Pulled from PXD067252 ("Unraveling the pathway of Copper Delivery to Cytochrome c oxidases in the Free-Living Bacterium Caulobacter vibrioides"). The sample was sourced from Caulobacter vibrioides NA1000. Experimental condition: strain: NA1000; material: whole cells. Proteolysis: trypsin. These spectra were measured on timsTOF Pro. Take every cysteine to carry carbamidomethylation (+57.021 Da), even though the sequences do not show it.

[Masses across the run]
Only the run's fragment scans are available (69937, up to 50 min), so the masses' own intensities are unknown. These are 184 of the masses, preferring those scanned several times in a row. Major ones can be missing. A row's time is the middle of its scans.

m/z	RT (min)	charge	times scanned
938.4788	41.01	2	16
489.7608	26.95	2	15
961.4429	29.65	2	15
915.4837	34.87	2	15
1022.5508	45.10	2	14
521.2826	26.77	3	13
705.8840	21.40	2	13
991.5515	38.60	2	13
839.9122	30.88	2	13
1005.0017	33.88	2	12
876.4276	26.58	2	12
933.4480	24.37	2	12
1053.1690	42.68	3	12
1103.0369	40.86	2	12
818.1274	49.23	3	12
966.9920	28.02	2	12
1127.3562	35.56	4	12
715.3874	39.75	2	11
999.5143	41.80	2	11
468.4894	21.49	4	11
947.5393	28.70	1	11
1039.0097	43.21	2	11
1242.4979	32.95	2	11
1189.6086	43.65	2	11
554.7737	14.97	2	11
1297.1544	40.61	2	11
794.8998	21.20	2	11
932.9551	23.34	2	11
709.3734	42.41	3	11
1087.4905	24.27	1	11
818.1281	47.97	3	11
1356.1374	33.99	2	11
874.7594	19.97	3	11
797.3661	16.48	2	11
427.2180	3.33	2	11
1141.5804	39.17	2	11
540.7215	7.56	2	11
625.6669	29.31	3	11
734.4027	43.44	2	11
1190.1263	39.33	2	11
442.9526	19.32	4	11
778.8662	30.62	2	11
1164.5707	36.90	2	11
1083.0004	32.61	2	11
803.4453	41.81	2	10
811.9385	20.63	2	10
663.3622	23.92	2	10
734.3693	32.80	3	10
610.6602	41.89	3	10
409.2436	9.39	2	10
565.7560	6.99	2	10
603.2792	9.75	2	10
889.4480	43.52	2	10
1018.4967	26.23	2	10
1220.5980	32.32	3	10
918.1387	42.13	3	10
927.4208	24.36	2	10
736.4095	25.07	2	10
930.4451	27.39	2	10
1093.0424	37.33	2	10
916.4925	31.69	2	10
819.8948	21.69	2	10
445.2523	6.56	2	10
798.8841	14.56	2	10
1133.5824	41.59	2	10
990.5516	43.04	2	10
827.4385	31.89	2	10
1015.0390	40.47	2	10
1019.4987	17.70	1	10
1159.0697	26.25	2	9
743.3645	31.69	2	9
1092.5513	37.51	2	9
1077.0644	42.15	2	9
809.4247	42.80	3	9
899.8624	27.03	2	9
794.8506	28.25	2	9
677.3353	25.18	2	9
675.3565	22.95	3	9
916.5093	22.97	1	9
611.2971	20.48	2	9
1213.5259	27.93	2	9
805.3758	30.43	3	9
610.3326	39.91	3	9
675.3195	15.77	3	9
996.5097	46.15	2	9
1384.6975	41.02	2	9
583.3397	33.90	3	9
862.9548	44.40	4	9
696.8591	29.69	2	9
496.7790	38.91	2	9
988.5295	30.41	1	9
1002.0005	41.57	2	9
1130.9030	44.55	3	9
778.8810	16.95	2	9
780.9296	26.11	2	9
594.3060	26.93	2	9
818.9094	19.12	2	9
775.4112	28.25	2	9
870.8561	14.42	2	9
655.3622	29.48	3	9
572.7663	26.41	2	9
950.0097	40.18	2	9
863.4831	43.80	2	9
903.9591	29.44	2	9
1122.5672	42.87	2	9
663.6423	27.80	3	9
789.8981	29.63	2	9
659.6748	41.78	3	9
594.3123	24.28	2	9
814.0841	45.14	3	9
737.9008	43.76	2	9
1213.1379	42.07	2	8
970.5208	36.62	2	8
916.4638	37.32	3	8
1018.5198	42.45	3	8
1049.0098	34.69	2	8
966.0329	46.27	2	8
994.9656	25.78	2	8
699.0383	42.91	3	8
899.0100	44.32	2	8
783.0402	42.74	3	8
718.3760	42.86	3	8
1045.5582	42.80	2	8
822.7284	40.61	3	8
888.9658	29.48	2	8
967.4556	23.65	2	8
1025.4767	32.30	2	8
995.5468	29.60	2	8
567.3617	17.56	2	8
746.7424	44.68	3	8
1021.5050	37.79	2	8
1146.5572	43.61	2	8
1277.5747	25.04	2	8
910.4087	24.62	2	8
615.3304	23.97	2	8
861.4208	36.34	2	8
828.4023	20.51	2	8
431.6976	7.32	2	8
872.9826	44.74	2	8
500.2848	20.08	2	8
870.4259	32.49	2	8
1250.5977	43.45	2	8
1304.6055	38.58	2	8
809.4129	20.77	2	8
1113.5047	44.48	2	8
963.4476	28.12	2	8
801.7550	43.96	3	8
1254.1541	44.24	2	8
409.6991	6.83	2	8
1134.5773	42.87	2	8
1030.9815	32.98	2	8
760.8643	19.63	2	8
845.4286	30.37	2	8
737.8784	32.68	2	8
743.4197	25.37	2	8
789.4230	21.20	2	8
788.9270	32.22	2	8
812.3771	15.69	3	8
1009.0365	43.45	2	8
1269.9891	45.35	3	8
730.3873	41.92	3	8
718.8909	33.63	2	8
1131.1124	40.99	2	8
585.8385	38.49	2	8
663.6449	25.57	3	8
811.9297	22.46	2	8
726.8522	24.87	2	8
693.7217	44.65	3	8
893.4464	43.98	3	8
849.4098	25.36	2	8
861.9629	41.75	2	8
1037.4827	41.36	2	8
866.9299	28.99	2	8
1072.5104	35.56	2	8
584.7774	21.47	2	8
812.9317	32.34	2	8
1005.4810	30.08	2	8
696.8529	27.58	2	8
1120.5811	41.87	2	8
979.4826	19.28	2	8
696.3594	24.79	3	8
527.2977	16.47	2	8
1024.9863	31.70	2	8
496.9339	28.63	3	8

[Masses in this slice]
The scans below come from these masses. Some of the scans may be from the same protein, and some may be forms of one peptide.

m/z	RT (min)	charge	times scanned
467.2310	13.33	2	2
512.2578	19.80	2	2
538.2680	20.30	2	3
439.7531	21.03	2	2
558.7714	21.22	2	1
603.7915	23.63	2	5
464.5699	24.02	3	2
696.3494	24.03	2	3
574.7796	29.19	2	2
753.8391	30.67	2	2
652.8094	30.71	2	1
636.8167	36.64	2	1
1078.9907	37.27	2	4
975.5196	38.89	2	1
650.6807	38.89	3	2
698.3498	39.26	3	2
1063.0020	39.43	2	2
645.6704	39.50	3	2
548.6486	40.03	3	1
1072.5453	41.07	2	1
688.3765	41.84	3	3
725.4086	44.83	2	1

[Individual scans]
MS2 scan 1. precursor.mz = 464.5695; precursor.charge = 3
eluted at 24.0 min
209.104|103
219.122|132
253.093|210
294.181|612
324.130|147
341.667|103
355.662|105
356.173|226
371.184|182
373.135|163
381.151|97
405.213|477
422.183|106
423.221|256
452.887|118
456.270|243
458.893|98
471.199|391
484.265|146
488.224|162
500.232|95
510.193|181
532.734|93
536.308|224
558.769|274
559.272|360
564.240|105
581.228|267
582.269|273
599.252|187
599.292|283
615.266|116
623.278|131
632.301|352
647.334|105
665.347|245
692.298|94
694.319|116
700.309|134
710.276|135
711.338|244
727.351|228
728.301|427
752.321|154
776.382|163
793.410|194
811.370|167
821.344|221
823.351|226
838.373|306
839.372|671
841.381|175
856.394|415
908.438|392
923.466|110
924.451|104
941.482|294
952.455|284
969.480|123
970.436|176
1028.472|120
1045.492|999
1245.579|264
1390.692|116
Fragment assignments: y2 +FK = 294.181; y3 +E = 423.221; y4 +L = 536.308; y5 +E = 665.347; y6 +Q = 793.410; y7 +D = 908.438; y8 +H = 1045.492; y9^2+ +A = 558.769; y10^2+ +F = 632.301; b4 = 484.265; b5 +D = 599.292; b6 +Q = 727.351; b7 +E = 856.394; b8 +L = 969.480; b10 +EF = 1245.579; y3-H2O = 405.213; y5-H2O = 647.334; y6-NH3 = 776.382; y8-NH3 = 1028.472; b5-NH3 = 582.269; b6-NH3^2+ = 355.662; b7-H2O = 838.373; b7-NH3 = 839.372; b8-NH3 = 952.455; a4 = 456.270; a8 = 941.482; precursor-NH3^3+ = 458.893; internal AH = 209.104; internal HD = 253.093; internal AHD = 324.130; internal FAH = 356.173; internal DQE = 373.135; internal HDQ = 381.151; internal FAHD = 471.199; internal QELE = 500.232; internal HDQE = 510.193; y9^2+ iso1 = 559.272
Peptide call: KFAHDQELEFK
Est. probability: 0.99
Lower-ranked matches: none found

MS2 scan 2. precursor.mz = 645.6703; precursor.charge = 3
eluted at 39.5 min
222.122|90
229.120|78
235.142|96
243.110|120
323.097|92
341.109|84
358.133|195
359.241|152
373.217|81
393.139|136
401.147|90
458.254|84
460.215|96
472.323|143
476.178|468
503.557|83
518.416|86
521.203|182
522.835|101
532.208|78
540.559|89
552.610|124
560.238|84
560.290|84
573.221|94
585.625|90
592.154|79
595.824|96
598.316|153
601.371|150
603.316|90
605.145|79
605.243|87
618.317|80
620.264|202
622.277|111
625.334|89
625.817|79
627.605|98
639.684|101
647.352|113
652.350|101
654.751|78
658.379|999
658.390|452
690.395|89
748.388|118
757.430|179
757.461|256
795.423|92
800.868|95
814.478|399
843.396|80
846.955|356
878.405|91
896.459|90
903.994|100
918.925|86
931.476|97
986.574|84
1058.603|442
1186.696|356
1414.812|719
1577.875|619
Fragment assignments: y3 +LAR = 359.241; y4 +L = 472.323; y5 +E = 601.371; y6 +G = 658.390; y7 +V = 757.461; y8 +G = 814.478; y10 +PF = 1058.603; y11 +K = 1186.696; y12^2+ +E = 658.379; y13 +V = 1414.812; y14 +Y = 1577.875; y15^2+ +D = 846.955; b3 +GAN = 243.110; b4 +D = 358.133; b5 +Y = 521.203; b6 +V = 620.264; b4-NH3 = 341.109; internal VE = 229.120; internal NDY = 393.139
Peptide call: GANDYVEKPFGVGELLAR
Est. probability: 0.99
Lower-ranked matches: none found

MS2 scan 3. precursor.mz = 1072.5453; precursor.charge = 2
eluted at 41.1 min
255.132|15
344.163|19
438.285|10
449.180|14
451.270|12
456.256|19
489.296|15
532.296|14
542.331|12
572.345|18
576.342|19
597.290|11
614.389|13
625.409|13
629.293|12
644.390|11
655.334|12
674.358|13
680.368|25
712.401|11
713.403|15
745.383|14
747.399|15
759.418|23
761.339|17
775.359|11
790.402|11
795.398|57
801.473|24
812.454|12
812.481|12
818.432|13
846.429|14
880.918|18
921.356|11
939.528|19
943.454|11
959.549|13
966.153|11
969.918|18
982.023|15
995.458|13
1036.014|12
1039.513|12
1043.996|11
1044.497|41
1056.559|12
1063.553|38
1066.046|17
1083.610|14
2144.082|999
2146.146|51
Fragment assignments: y3 +YLR = 451.270; y5 +TQ = 680.368; y6 +D = 795.398; b9 = 939.528; precursor-H2O^2+ = 1063.553; precursor = 2144.082
Peptide call: ELLVGIWGASHADDTQYLR
Est. probability: 0.60
Lower-ranked matches: none found

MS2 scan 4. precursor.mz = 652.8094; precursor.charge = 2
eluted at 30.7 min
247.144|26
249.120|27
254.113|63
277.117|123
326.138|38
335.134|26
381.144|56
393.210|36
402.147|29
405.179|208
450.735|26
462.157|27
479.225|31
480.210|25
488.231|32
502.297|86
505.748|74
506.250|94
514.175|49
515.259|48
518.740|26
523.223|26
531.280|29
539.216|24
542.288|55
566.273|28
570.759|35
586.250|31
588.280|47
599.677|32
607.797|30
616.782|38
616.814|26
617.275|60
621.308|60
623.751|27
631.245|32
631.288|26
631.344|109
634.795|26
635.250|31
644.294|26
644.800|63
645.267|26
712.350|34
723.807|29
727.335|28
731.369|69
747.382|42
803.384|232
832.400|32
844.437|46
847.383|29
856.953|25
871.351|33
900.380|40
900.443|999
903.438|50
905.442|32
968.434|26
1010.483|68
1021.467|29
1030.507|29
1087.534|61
Fragment assignments: y4 = 502.297; y5 +E = 631.344; y7 +GD = 803.384; y8 +P = 900.443; b2 +FE = 277.117; b3 +Q = 405.179; y9-H2O = 1010.483; y9-H2O^2+ = 505.748; y9-NH3^2+ = 506.250; y10-NH3^2+ = 570.759; a2 = 249.120; precursor-NH3^2+ = 644.294; internal PGDED = 514.175
Peptide call: FEQPGDEDVLR
Est. probability: 0.99
Lower-ranked matches: none found

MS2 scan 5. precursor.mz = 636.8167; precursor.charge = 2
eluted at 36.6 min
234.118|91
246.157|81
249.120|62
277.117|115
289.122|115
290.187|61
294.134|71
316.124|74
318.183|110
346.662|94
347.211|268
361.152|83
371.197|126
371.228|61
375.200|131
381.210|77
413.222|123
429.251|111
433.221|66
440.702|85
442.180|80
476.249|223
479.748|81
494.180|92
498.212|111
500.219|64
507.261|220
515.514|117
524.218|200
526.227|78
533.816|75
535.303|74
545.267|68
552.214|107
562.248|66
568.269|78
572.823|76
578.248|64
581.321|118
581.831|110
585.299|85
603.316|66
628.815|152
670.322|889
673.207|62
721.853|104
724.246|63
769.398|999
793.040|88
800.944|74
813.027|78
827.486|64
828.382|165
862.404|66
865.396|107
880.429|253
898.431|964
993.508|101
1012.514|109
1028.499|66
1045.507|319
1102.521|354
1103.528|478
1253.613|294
Fragment assignments: y4 = 507.261; y5 +Y = 670.322; y6 +V = 769.398; y7 +E = 898.431; y8 +F = 1045.507; y9 +G = 1102.521; b4 = 375.200; b6 +EV = 603.316; y7-H2O = 880.429; b6-H2O = 585.299; internal FE = 277.117; internal LGF = 318.183; internal CTV = 361.152; internal VYCT = 524.218; internal EVYC = 552.214; y9 iso1 = 1103.528
Peptide call: GLGFEVYCTVK
Est. probability: 0.99
Lower-ranked matches: none found

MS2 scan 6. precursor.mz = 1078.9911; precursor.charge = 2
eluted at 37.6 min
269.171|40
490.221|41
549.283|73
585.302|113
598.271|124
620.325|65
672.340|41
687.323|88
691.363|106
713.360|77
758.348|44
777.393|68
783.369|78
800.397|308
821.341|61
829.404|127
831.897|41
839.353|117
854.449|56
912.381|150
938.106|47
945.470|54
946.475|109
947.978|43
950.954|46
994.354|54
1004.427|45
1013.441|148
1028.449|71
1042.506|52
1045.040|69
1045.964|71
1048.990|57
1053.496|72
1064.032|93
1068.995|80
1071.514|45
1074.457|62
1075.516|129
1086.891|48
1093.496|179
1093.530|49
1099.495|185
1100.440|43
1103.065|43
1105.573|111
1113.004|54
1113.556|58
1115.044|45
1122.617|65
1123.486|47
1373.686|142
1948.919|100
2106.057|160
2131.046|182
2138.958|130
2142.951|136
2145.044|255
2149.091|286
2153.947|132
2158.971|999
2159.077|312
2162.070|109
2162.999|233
Fragment assignments: y4 = 598.271; y8 = 912.381; y9 +T = 1013.441; b5 = 585.302; b6 +Q = 713.360; b9-NH3 = 1028.449
Peptide call: WAEVVQCATVTGAADYEMR
Est. probability: 0.90
Lower-ranked matches: none found

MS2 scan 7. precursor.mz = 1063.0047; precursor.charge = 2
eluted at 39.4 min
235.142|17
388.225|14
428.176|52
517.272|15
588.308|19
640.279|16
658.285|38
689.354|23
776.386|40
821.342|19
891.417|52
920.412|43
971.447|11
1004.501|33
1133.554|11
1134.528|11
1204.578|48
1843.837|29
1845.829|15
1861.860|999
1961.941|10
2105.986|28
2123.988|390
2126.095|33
Fragment assignments: none
Peptide call: no confident match
Several fragments fit a peptide of similar m/z: YVPGGTDMVAELDSTAENVR (2+, m/z 1062.50): y4 = 517.272; y5 = 588.308; y6 = 689.354; y7 = 776.386; y8 = 891.417; b9 = 920.412; y9 = 1004.501; y11 = 1204.578; y18 = 1861.860

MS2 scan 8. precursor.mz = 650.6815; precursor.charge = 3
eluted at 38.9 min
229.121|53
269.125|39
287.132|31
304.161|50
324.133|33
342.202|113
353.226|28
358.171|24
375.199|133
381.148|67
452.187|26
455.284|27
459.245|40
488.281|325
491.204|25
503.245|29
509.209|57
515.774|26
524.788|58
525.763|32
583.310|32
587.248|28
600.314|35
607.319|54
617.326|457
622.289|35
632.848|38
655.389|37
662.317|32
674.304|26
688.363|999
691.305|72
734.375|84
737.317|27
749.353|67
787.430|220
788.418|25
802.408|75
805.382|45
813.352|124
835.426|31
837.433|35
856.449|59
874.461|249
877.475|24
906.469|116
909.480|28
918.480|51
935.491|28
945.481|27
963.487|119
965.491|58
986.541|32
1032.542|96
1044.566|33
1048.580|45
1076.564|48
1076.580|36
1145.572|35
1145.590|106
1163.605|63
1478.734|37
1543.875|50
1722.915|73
Fragment assignments: y2 +ER = 304.161; y3 +A = 375.199; y4 +I = 488.281; y5 +E = 617.326; y6 +A = 688.363; y7 +V = 787.430; y8 +S = 874.461; y10 +GL = 1044.566; b2 +LD = 229.121; b3 +L = 342.202; b4 +I = 455.284; b7 +QHD = 835.426; b8 +A = 906.469; b9 +G = 963.487; b10 +L = 1076.580; b11 +S = 1163.605; b15^2+ = 788.418; y2-NH3 = 287.132; y3-NH3 = 358.171; y8-H2O = 856.449; y14-NH3 = 1478.734; b9-H2O = 945.481; b11-H2O = 1145.590; a9 = 935.491; a10 = 1048.580; internal QHD = 381.148; internal QHDA = 452.187
Peptide call: LDLIQHDAGLSVAEIAER
Est. probability: 0.99
Lower-ranked matches: none found

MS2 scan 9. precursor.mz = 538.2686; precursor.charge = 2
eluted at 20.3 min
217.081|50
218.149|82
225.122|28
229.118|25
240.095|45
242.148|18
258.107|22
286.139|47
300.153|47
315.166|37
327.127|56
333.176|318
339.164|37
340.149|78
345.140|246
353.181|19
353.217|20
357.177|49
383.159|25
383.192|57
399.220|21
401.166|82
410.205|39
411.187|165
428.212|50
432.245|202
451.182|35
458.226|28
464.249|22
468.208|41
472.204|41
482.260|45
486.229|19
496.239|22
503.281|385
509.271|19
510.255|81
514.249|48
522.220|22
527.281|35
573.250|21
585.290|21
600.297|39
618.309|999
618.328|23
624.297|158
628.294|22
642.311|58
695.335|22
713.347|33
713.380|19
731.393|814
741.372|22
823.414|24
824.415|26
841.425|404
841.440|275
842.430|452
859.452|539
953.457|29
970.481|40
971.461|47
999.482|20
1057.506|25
Fragment assignments: y2 +AK = 218.149; y3 +D = 333.176; y4 +V = 432.245; y5 +A = 503.281; y6 +D = 618.309; y7 +L = 731.393; y8 +Q = 859.452; b2 +SE = 217.081; b3 +Q = 345.140; b4 +L = 458.226; b5 +D = 573.250; y3-H2O = 315.166; y6-H2O = 600.297; y7-H2O = 713.380; y8-H2O = 841.440; y8-NH3 = 842.430; y9-H2O = 970.481; y9-NH3 = 971.461; b3-H2O = 327.127; internal LD = 229.118; internal EQ-H2O = 240.095; internal QL = 242.148; internal EQ = 258.107; internal DAV = 286.139; internal LDA = 300.153; internal QLD = 357.177; internal DAVD = 401.166; internal QLDA = 428.212
Peptide call: SEQLDAVDAK
Est. probability: 0.99
Lower-ranked matches: none found

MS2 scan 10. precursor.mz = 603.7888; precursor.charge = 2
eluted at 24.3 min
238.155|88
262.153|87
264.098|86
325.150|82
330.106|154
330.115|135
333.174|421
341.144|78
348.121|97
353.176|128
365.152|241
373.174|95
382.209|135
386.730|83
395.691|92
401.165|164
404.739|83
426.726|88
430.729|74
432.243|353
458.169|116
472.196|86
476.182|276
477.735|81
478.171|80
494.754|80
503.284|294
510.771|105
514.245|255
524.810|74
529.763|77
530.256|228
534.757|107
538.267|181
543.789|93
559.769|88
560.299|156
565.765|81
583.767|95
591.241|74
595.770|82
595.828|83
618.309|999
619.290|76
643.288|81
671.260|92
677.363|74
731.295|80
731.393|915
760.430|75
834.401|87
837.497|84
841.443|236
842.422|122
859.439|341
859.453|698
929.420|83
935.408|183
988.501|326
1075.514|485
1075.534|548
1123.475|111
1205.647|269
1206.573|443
Relative to scan 9, the neutral mass is about 131.04 Da heavier. The peaks in common include that scan's y3, y4, y5, y6, y7 and y8. Shifted by that mass: that scan's b2 to 348.121 (b3 here), b3 to 476.182 (b4 here).
Fragment assignments: y3 +DAK = 333.174; y4 +V = 432.243; y5 +A = 503.284; y6 +D = 618.309; y7 +L = 731.393; y8 +Q = 859.453; y9 +E = 988.501; y9^2+ = 494.754; y10 +S = 1075.534; y10^2+ = 538.267; b3 +MSE = 348.121; b4 +Q = 476.182; y8-H2O = 841.443; y8-NH3 = 842.422; y10-NH3^2+ = 529.763; b3-H2O = 330.115; b4-H2O = 458.169; precursor = 1206.573; internal DAVD = 401.165
Peptide call: MSEQLDAVDAK
Est. probability: 0.99
Lower-ranked matches: none found

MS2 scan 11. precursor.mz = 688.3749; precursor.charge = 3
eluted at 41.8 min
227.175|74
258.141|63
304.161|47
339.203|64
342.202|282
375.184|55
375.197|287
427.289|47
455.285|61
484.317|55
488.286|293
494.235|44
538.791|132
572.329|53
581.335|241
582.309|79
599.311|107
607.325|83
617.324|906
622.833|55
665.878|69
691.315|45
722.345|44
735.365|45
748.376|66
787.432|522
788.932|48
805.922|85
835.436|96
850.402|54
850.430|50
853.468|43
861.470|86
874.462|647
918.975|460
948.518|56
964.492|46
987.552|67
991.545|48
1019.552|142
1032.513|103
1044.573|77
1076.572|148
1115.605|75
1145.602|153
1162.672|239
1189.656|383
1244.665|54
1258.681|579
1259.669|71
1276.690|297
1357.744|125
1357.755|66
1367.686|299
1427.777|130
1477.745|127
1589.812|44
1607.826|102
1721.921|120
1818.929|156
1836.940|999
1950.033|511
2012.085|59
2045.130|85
Compared with scan 8, this peptide measures about 113.08 Da heavier. The peaks in common include scan 8's y2, y3, y4, y5, y7, y8 and y10. Shifted by that mass: that scan's b2 to 342.202 (b3 here), b3 to 455.285 (b4 here), b7 to 948.518 (b8 here), b8 to 1019.552 (b9 here), b9 to 1076.572 (b10 here).
Fragment assignments: y2 +ER = 304.161; y3 +A = 375.197; y4 +I = 488.286; y5 +E = 617.324; y7 +VA = 787.432; y8 +S = 874.462; y9 +L = 987.552; y10 +G = 1044.573; y11 +A = 1115.605; y13 +HD = 1367.686; y14^2+ +Q = 748.376; y16 +LI = 1721.921; y16^2+ = 861.470; y17 +D = 1836.940; y17^2+ = 918.975; y18 +L = 1950.033; b2 +IL = 227.175; b3 +D = 342.202; b4 +L = 455.285; b8 = 948.518; b9 +A = 1019.552; b10 +G = 1076.572; b10^2+ = 538.791; b11 +L = 1189.656; b12 +S = 1276.690; y5-H2O = 599.311; y14-H2O = 1477.745; y17-H2O = 1818.929; b12-H2O = 1258.681; b12-NH3 = 1259.669; b13-H2O = 1357.744; a4 = 427.289; internal IQHD = 494.235
Peptide call: ILDLIQHDAGLSVAEIAER
Est. probability: 0.99
Lower-ranked matches: none found

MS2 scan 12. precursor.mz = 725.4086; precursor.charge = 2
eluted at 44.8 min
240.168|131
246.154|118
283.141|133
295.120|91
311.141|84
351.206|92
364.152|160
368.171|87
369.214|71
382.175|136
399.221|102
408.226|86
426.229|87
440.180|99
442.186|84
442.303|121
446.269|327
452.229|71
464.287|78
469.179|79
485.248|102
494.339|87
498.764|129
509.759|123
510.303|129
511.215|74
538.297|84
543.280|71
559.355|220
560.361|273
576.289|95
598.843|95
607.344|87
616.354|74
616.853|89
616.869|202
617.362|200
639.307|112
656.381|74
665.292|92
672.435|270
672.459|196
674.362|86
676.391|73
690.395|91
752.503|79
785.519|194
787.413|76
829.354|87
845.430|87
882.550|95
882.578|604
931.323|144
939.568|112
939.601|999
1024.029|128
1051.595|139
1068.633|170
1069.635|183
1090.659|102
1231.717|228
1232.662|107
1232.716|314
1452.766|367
Fragment assignments: y2 +AR = 246.154; y4 +LS = 446.269; y5 +I = 559.355; y6 +L = 672.435; y7 +I = 785.519; y8 +P = 882.578; y9 +G = 939.601; y10 +E = 1068.633; y11 +Y = 1231.717; y11^2+ = 616.354; b3 +AFY = 382.175; b4 +E = 511.215; b6 +GP = 665.292; y10-NH3 = 1051.595; y11-H2O^2+ = 607.344; internal FYE = 440.180; y11^2+ iso1 = 616.853; y10 iso1 = 1069.635; y11 iso1 = 1232.716
Peptide call: AFYEGPILILSAR
Est. probability: 0.99
Lower-ranked matches: none found

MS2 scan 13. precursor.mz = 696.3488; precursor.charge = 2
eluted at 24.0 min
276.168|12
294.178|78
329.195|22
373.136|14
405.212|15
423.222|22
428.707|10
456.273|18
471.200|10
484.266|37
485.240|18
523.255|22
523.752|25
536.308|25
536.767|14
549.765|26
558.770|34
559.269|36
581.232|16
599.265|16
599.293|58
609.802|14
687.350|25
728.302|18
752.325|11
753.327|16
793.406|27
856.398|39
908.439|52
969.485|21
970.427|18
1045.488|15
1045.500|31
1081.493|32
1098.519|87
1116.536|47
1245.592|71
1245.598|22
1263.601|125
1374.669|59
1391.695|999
The same neutral mass as scan 1, at another charge and at about the same time. Recurring here: scan 1's b10, y2, y3, y4, y6, y7, y8 and y9^2+.
Fragment assignments: y2 +FK = 294.178; y3 +E = 423.222; y4 +L = 536.308; y6 +QE = 793.406; y7 +D = 908.439; y8 +H = 1045.500; y8^2+ = 523.255; y9 +A = 1116.536; y9^2+ = 558.770; y10 +F = 1263.601; b2 +KF = 276.168; b4 +AH = 484.266; b5 +D = 599.293; b7 +QE = 856.398; b7^2+ = 428.707; b8 +L = 969.485; b8^2+ = 485.240; b9 +E = 1098.519; b9^2+ = 549.765; b10 +F = 1245.592; y3-H2O = 405.212; b3-H2O = 329.195; b9-NH3 = 1081.493; a4 = 456.273; precursor-H2O^2+ = 687.350; precursor = 1391.695; internal DQE = 373.136; internal FAHD = 471.200; y8^2+ iso1 = 523.752; y9^2+ iso1 = 559.269
Peptide call: KFAHDQELEFK
Est. probability: 0.99
Lower-ranked matches: none found

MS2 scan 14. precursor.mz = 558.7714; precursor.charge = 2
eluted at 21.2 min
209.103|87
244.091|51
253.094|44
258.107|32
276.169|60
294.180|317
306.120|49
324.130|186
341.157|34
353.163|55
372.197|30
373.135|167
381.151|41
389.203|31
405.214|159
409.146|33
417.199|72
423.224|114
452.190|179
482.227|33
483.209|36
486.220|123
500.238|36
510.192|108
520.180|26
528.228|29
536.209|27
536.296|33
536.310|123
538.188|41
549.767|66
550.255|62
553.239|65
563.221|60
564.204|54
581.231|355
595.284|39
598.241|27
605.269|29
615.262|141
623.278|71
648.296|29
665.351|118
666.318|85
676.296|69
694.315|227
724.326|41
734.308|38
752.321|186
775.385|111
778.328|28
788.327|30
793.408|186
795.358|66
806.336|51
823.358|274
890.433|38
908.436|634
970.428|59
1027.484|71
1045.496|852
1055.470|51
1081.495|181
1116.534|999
Relative to scan 13, this peptide measures about 275.15 Da lighter. Recurring here: scan 13's y2, y3, y4, y6, y7 and y8. Shifted by that mass: scan 13's b5 to 324.130 (b3 here), b7 to 581.231 (b5 here), b8 to 694.315 (b6 here), b9 to 823.358 (b7 here), b10 to 970.428 (b8 here).
Fragment assignments: y2 +FK = 294.180; y3 +E = 423.224; y4 +L = 536.310; y5 +E = 665.351; y6 +Q = 793.408; y7 +D = 908.436; y8 +H = 1045.496; b2 +AH = 209.103; b3 +D = 324.130; b4 +Q = 452.190; b5 +E = 581.231; b6 +L = 694.315; b7 +E = 823.358; b8 +F = 970.428; y2-H2O = 276.169; y3-H2O = 405.214; y7-H2O = 890.433; y8-H2O = 1027.484; b3-H2O = 306.120; b5-H2O = 563.221; b5-NH3 = 564.204; b7-NH3 = 806.336; a5 = 553.239; a6 = 666.318; precursor-H2O^2+ = 549.767; precursor-NH3^2+ = 550.255; precursor = 1116.534; internal DQ = 244.091; internal HD = 253.094; internal QE = 258.107; internal DQE = 373.135; internal HDQ = 381.151; internal DQEL = 486.220; internal QELE = 500.238; internal HDQE = 510.192
Peptide call: AHDQELEFK
Est. probability: 0.99
Lower-ranked matches: none found

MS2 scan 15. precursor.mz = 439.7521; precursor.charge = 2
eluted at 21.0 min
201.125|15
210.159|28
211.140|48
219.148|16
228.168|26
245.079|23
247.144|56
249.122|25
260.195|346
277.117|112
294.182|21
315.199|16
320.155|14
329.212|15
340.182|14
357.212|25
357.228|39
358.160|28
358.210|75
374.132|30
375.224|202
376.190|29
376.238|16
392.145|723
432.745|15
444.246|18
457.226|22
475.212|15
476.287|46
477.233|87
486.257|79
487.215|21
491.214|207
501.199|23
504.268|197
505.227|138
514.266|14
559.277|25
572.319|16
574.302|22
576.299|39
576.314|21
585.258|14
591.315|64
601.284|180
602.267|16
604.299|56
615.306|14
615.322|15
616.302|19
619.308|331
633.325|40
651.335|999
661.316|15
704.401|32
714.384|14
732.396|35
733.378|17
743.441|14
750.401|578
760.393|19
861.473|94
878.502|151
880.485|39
Fragment assignments: y2 +LK = 260.195; y3 +D = 375.224; y4 +E = 504.268; y5 +F = 651.335; y6 +V = 750.401; b2 +KV = 228.168; b5 +FED = 619.308; b6 +L = 732.396; y3-H2O = 357.212; y4-H2O = 486.257; y5-H2O = 633.325; y6-NH3 = 733.378; b2-H2O = 210.159; b3-H2O = 357.228; b3-NH3 = 358.210; b6-H2O = 714.384; a5 = 591.315; a6 = 704.401; precursor = 878.502; internal VF-CO = 219.148; internal ED = 245.079; internal VF = 247.144; internal FE-CO = 249.122; internal FE = 277.117; internal EDL = 358.160; internal FED-H2O = 374.132; internal FED = 392.145; internal VFED = 491.214; internal FEDL = 505.227
Peptide call: KVFEDLK
Est. probability: 0.99
Lower-ranked matches: none found

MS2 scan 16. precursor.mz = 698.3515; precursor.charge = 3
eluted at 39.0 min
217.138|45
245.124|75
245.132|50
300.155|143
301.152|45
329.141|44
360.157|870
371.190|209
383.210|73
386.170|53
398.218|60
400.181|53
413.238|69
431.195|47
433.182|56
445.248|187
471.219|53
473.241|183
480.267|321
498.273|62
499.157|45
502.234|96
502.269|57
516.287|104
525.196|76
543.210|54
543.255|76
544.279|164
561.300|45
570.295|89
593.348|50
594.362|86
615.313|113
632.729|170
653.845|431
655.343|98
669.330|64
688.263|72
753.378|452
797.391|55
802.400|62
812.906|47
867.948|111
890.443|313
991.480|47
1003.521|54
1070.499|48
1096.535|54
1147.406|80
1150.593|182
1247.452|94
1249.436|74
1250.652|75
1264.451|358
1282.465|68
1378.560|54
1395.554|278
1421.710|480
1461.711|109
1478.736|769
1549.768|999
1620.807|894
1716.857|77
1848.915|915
Fragment assignments: none
Peptide call: no confident match
Several fragments fit a peptide of similar m/z: LMDLAAGNGVFLHCLPAHR (3+, m/z 698.02): b2 = 245.132; b3 = 360.157; b4 = 473.241; y4 = 480.267; b5 = 544.279; y5 = 593.348; b6 = 615.313; y6 = 753.378; y7 = 890.443; y8 = 1003.521; y9 = 1150.593

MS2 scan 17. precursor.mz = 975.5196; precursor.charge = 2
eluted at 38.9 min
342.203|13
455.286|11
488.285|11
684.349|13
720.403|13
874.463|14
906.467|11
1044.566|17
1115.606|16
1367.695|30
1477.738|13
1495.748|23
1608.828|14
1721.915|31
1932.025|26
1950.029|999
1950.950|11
Same neutral mass as scan 8, in a different charge state and at about the same time. The peaks in common include that scan's b3, b4, b8, y4, y8 and y10.
Fragment assignments: y4 = 488.285; y8 = 874.463; y10 +GL = 1044.566; y11 +A = 1115.606; y13 +HD = 1367.695; y13^2+ = 684.349; y14 +Q = 1495.748; y15 +I = 1608.828; y16 +L = 1721.915; b3 +LDL = 342.203; b4 +I = 455.286; b6 +QH = 720.403; b8 +DA = 906.467; y14-H2O = 1477.738; precursor = 1950.029
Peptide call: LDLIQHDAGLSVAEIAER
Est. probability: 0.99
Lower-ranked matches: none found

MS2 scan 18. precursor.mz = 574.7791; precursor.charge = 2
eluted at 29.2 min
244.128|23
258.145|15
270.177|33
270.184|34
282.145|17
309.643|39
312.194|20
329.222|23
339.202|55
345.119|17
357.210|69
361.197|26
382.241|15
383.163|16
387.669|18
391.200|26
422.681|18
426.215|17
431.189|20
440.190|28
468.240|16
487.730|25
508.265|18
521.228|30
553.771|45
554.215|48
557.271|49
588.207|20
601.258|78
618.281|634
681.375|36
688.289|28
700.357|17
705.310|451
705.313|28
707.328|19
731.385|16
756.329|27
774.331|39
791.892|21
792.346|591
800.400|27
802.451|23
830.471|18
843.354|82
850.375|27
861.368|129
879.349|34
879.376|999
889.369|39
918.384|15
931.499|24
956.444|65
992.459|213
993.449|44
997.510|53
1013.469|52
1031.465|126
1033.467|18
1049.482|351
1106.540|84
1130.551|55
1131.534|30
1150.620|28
Fragment assignments: y2 +WR = 361.197; y3 +C = 521.228; y4 +P = 618.281; y5 +S = 705.313; y6 +S = 792.346; y7 +S = 879.376; y7^2+ = 440.190; y8 +L = 992.459; y9 +G = 1049.482; b3 +VGL = 270.184; b4 +S = 357.210; y4-NH3 = 601.258; y5-NH3 = 688.289; y6-H2O = 774.331; y6-H2O^2+ = 387.669; y7-H2O = 861.368; y7-H2O^2+ = 431.189; y8-H2O^2+ = 487.730; y9-H2O = 1031.465; b4-H2O = 339.202; internal GLS = 258.145
Peptide call: VGLSSSPCWR
Est. probability: 0.99
Lower-ranked matches: none found

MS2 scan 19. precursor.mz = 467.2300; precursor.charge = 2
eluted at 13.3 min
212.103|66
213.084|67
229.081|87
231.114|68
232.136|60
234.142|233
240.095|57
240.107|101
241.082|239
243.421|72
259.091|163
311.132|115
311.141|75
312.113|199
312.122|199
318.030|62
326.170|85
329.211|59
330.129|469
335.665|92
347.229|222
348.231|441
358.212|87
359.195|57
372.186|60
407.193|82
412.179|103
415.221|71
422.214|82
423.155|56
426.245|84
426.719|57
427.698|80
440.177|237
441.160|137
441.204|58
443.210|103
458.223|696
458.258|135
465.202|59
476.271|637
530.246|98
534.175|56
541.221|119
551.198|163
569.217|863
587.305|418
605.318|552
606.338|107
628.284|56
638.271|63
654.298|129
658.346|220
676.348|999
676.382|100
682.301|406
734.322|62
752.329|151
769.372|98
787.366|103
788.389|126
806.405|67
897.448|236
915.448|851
Fragment assignments: none
Peptide call: not identified

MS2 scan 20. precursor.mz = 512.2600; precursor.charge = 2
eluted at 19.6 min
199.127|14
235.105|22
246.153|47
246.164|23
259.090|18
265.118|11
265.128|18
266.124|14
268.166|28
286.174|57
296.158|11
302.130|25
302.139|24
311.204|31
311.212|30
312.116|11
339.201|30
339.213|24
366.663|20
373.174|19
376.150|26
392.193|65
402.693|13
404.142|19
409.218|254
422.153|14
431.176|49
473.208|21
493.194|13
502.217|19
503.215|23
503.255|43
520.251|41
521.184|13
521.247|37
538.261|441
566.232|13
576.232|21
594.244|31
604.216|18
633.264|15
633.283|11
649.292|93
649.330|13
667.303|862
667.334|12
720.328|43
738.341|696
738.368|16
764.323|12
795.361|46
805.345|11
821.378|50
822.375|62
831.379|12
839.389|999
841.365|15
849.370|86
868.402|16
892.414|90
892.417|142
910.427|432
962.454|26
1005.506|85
Fragment assignments: y2 +AR = 246.153; y3 +Y = 409.218; y4 +E = 538.261; y5 +E = 667.303; y6 +A = 738.341; y7 +T = 839.389; y8 +A = 910.427; b3 +LAT = 286.174; y3-NH3 = 392.193; y4-H2O = 520.251; y5-H2O = 649.292; y6-H2O = 720.328; y7-H2O = 821.378; y8-H2O = 892.417; b3-H2O = 268.166; b4-H2O = 339.201; b8-H2O = 831.379; precursor-H2O^2+ = 503.255; internal YA = 235.105; internal EE = 259.090; internal EEY-H2O = 404.142; internal EEY = 422.153; internal TAEE = 431.176; internal AEEY = 493.194
Peptide call: LATAEEYAR
Est. probability: 0.99
Lower-ranked matches: none found

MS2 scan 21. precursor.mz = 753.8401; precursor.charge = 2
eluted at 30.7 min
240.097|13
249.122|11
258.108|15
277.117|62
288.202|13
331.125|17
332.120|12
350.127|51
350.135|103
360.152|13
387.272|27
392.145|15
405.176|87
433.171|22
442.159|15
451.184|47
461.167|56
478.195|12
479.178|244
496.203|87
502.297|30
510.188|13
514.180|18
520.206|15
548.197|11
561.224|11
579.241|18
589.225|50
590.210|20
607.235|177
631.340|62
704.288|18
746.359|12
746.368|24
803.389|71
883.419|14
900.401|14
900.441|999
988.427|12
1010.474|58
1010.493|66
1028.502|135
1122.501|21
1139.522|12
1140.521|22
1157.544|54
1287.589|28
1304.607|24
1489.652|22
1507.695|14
Relative to scan 4, this peptide measures about 202.06 Da heavier. Recurring here: scan 4's y4, y5, y7 and y8. Shifted by that mass: scan 4's b2 to 479.178 (b4 here), b3 to 607.235 (b5 here).
Fragment assignments: y2 +LR = 288.202; y3 +V = 387.272; y4 +D = 502.297; y5 +E = 631.340; y6 +D = 746.368; y7 +G = 803.389; y8 +P = 900.441; y9 +Q = 1028.502; y10 +E = 1157.544; y11 +F = 1304.607; b3 +SDF = 350.135; b4 +E = 479.178; b5 +Q = 607.235; b6 +P = 704.288; y8-NH3 = 883.419; y9-H2O = 1010.493; y10-H2O = 1139.522; y10-NH3 = 1140.521; y11-NH3 = 1287.589; b3-H2O = 332.120; b4-H2O = 461.167; b5-H2O = 589.225; b5-NH3 = 590.210; a4 = 451.184; a5 = 579.241; internal EQ-H2O = 240.097; internal FE-CO = 249.122; internal EQ = 258.108; internal FE = 277.117; internal DFE = 392.145; internal FEQ = 405.176; internal PGDED = 514.180; internal DFEQ = 520.206
Peptide call: SDFEQPGDEDVLR
Est. probability: 0.99
Lower-ranked matches: none found

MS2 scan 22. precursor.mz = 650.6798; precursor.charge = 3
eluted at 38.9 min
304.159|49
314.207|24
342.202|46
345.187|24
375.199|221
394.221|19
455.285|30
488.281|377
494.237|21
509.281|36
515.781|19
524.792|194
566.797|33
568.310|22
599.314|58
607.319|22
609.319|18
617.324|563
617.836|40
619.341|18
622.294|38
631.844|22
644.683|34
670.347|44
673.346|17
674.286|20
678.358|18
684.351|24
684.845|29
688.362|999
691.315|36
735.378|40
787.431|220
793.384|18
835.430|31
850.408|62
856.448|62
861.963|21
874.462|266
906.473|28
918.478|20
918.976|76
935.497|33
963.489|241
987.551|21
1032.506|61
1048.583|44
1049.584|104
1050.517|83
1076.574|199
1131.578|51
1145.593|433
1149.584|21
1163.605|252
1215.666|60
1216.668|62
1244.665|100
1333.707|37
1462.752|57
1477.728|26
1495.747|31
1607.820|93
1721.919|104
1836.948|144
Same precursor as scan 8 and at about the same time. Recurring here: scan 8's b11, y2, y3, y4, y5, y6, y7 and y8.
Fragment assignments: y2 +ER = 304.159; y3 +A = 375.199; y4 +I = 488.281; y5 +E = 617.324; y6 +A = 688.362; y7 +V = 787.431; y7^2+ = 394.221; y8 +S = 874.462; y9 +L = 987.551; y13^2+ = 684.351; y14 +Q = 1495.747; y16 +LI = 1721.919; y17 +D = 1836.948; y17^2+ = 918.976; b3 +LDL = 342.202; b4 +I = 455.285; b7 +QHD = 835.430; b8 +A = 906.473; b9 +G = 963.489; b10 +L = 1076.574; b11 +S = 1163.605; b12^2+ +V = 631.844; b13 +A = 1333.707; b14 +E = 1462.752; y5-H2O = 599.314; y6-H2O = 670.347; y8-H2O = 856.448; y14-H2O = 1477.728; b11-H2O = 1145.593; b12-H2O = 1244.665; a3 = 314.207; a9 = 935.497; a10 = 1048.583; precursor-H2O^3+ = 644.683; internal IQHD = 494.237
Peptide call: LDLIQHDAGLSVAEIAER
Est. probability: 0.99
Lower-ranked matches: none found

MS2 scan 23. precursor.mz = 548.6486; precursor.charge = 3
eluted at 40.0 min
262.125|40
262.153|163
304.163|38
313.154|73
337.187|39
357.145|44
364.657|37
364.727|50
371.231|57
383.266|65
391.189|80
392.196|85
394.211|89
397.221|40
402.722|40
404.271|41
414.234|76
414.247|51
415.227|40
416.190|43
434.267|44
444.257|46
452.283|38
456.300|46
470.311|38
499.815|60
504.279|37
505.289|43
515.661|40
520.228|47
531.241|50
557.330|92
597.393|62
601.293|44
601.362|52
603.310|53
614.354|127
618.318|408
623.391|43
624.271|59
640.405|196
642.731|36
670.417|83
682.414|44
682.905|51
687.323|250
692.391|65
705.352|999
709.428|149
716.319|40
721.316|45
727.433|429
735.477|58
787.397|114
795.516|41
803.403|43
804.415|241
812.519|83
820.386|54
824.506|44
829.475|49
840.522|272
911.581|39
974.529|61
Fragment assignments: y2 +SR = 262.153; y3 +E = 391.189; y4 +I = 504.279; y5 +N = 618.318; y6 +S = 705.352; y7 +V = 804.415; y7^2+ = 402.722; y9 +GL = 974.529; b5 = 557.330; b6 +L = 670.417; b7 +G = 727.433; b8 +L = 840.522; y5-NH3 = 601.293; y7-NH3 = 787.397; y13-NH3^2+ = 692.391; b4-H2O = 452.283; b7-H2O = 709.428; b13-H2O^2+ = 682.905; internal LSLG = 371.231; internal LGLV = 383.266; internal LVSN = 414.234
Peptide call: DKLLSLGLVSNIESR
Est. probability: 0.99
Lower-ranked matches: none found

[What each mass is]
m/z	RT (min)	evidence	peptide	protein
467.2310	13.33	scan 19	unknown	-
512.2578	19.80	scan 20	LATAEEYAR	DUF1476 domain-containing protein (A0A0H3CAW0)
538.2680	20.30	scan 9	SEQLDAVDAK	Lrp-family transcriptional regulator (A0A0H3CCW8)
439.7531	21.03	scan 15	KVFEDLK	DUF1476 domain-containing protein (A0A0H3CAW0)
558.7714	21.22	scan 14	AHDQELEFK	DUF1476 domain-containing protein (A0A0H3CAW0)
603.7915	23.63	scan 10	MSEQLDAVDAK	Lrp-family transcriptional regulator (A0A0H3CCW8)
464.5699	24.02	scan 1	KFAHDQELEFK	DUF1476 domain-containing protein (A0A0H3CAW0)
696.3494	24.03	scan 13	KFAHDQELEFK	DUF1476 domain-containing protein (A0A0H3CAW0)
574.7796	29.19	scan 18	VGLSSSPCWR	Lrp-family transcriptional regulator (A0A0H3CCW8)
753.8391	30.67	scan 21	SDFEQPGDEDVLR	DUF1476 domain-containing protein (A0A0H3CAW0)
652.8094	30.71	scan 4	FEQPGDEDVLR	DUF1476 domain-containing protein (A0A0H3CAW0)
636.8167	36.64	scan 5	GLGFEVYCTVK	Lrp-family transcriptional regulator (A0A0H3CCW8)
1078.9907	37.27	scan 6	WAEVVQCATVTGAADYEMR	Lrp-family transcriptional regulator (A0A0H3CCW8)
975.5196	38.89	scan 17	LDLIQHDAGLSVAEIAER	Lrp-family transcriptional regulator (A0A0H3CCW8)
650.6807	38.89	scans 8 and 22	LDLIQHDAGLSVAEIAER	Lrp-family transcriptional regulator (A0A0H3CCW8)
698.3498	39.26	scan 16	unknown	-
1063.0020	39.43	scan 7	unknown	-
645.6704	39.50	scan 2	GANDYVEKPFGVGELLAR	kdpE
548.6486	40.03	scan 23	DKLLSLGLVSNIESR	Lrp-family transcriptional regulator (A0A0H3CCW8)
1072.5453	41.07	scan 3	ELLVGIWGASHADDTQYLR (uncertain)	kdpE, if the peptide is right
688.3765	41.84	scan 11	ILDLIQHDAGLSVAEIAER	Lrp-family transcriptional regulator (A0A0H3CCW8)
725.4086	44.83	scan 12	AFYEGPILILSAR	kdpE

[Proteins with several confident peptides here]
- Scans 1, 4, 13, 14, 15, 20 and 21: 6 peptides of DUF1476 domain-containing protein (CCNA_02575, A0A0H3CAW0). These scans cover residues 14-24, 43-51 and 56-75 of its 104 residues.
- Scans 2 and 12: 2 peptides of Two-component response regulator kdpE (kdpE, A0A0H3C8M3). These scans cover residues 73-85 and 98-115 of its 232 residues. Scan 3 may belong here too.
- Scans 5, 6, 8, 9, 10, 11, 17, 18, 22 and 23: 8 peptides of Lrp-family transcriptional regulator (CCNA_03281, A0A0H3CCW8). These scans cover residues 1-40, 64-74, 93-111 and 126-140 of its 165 residues.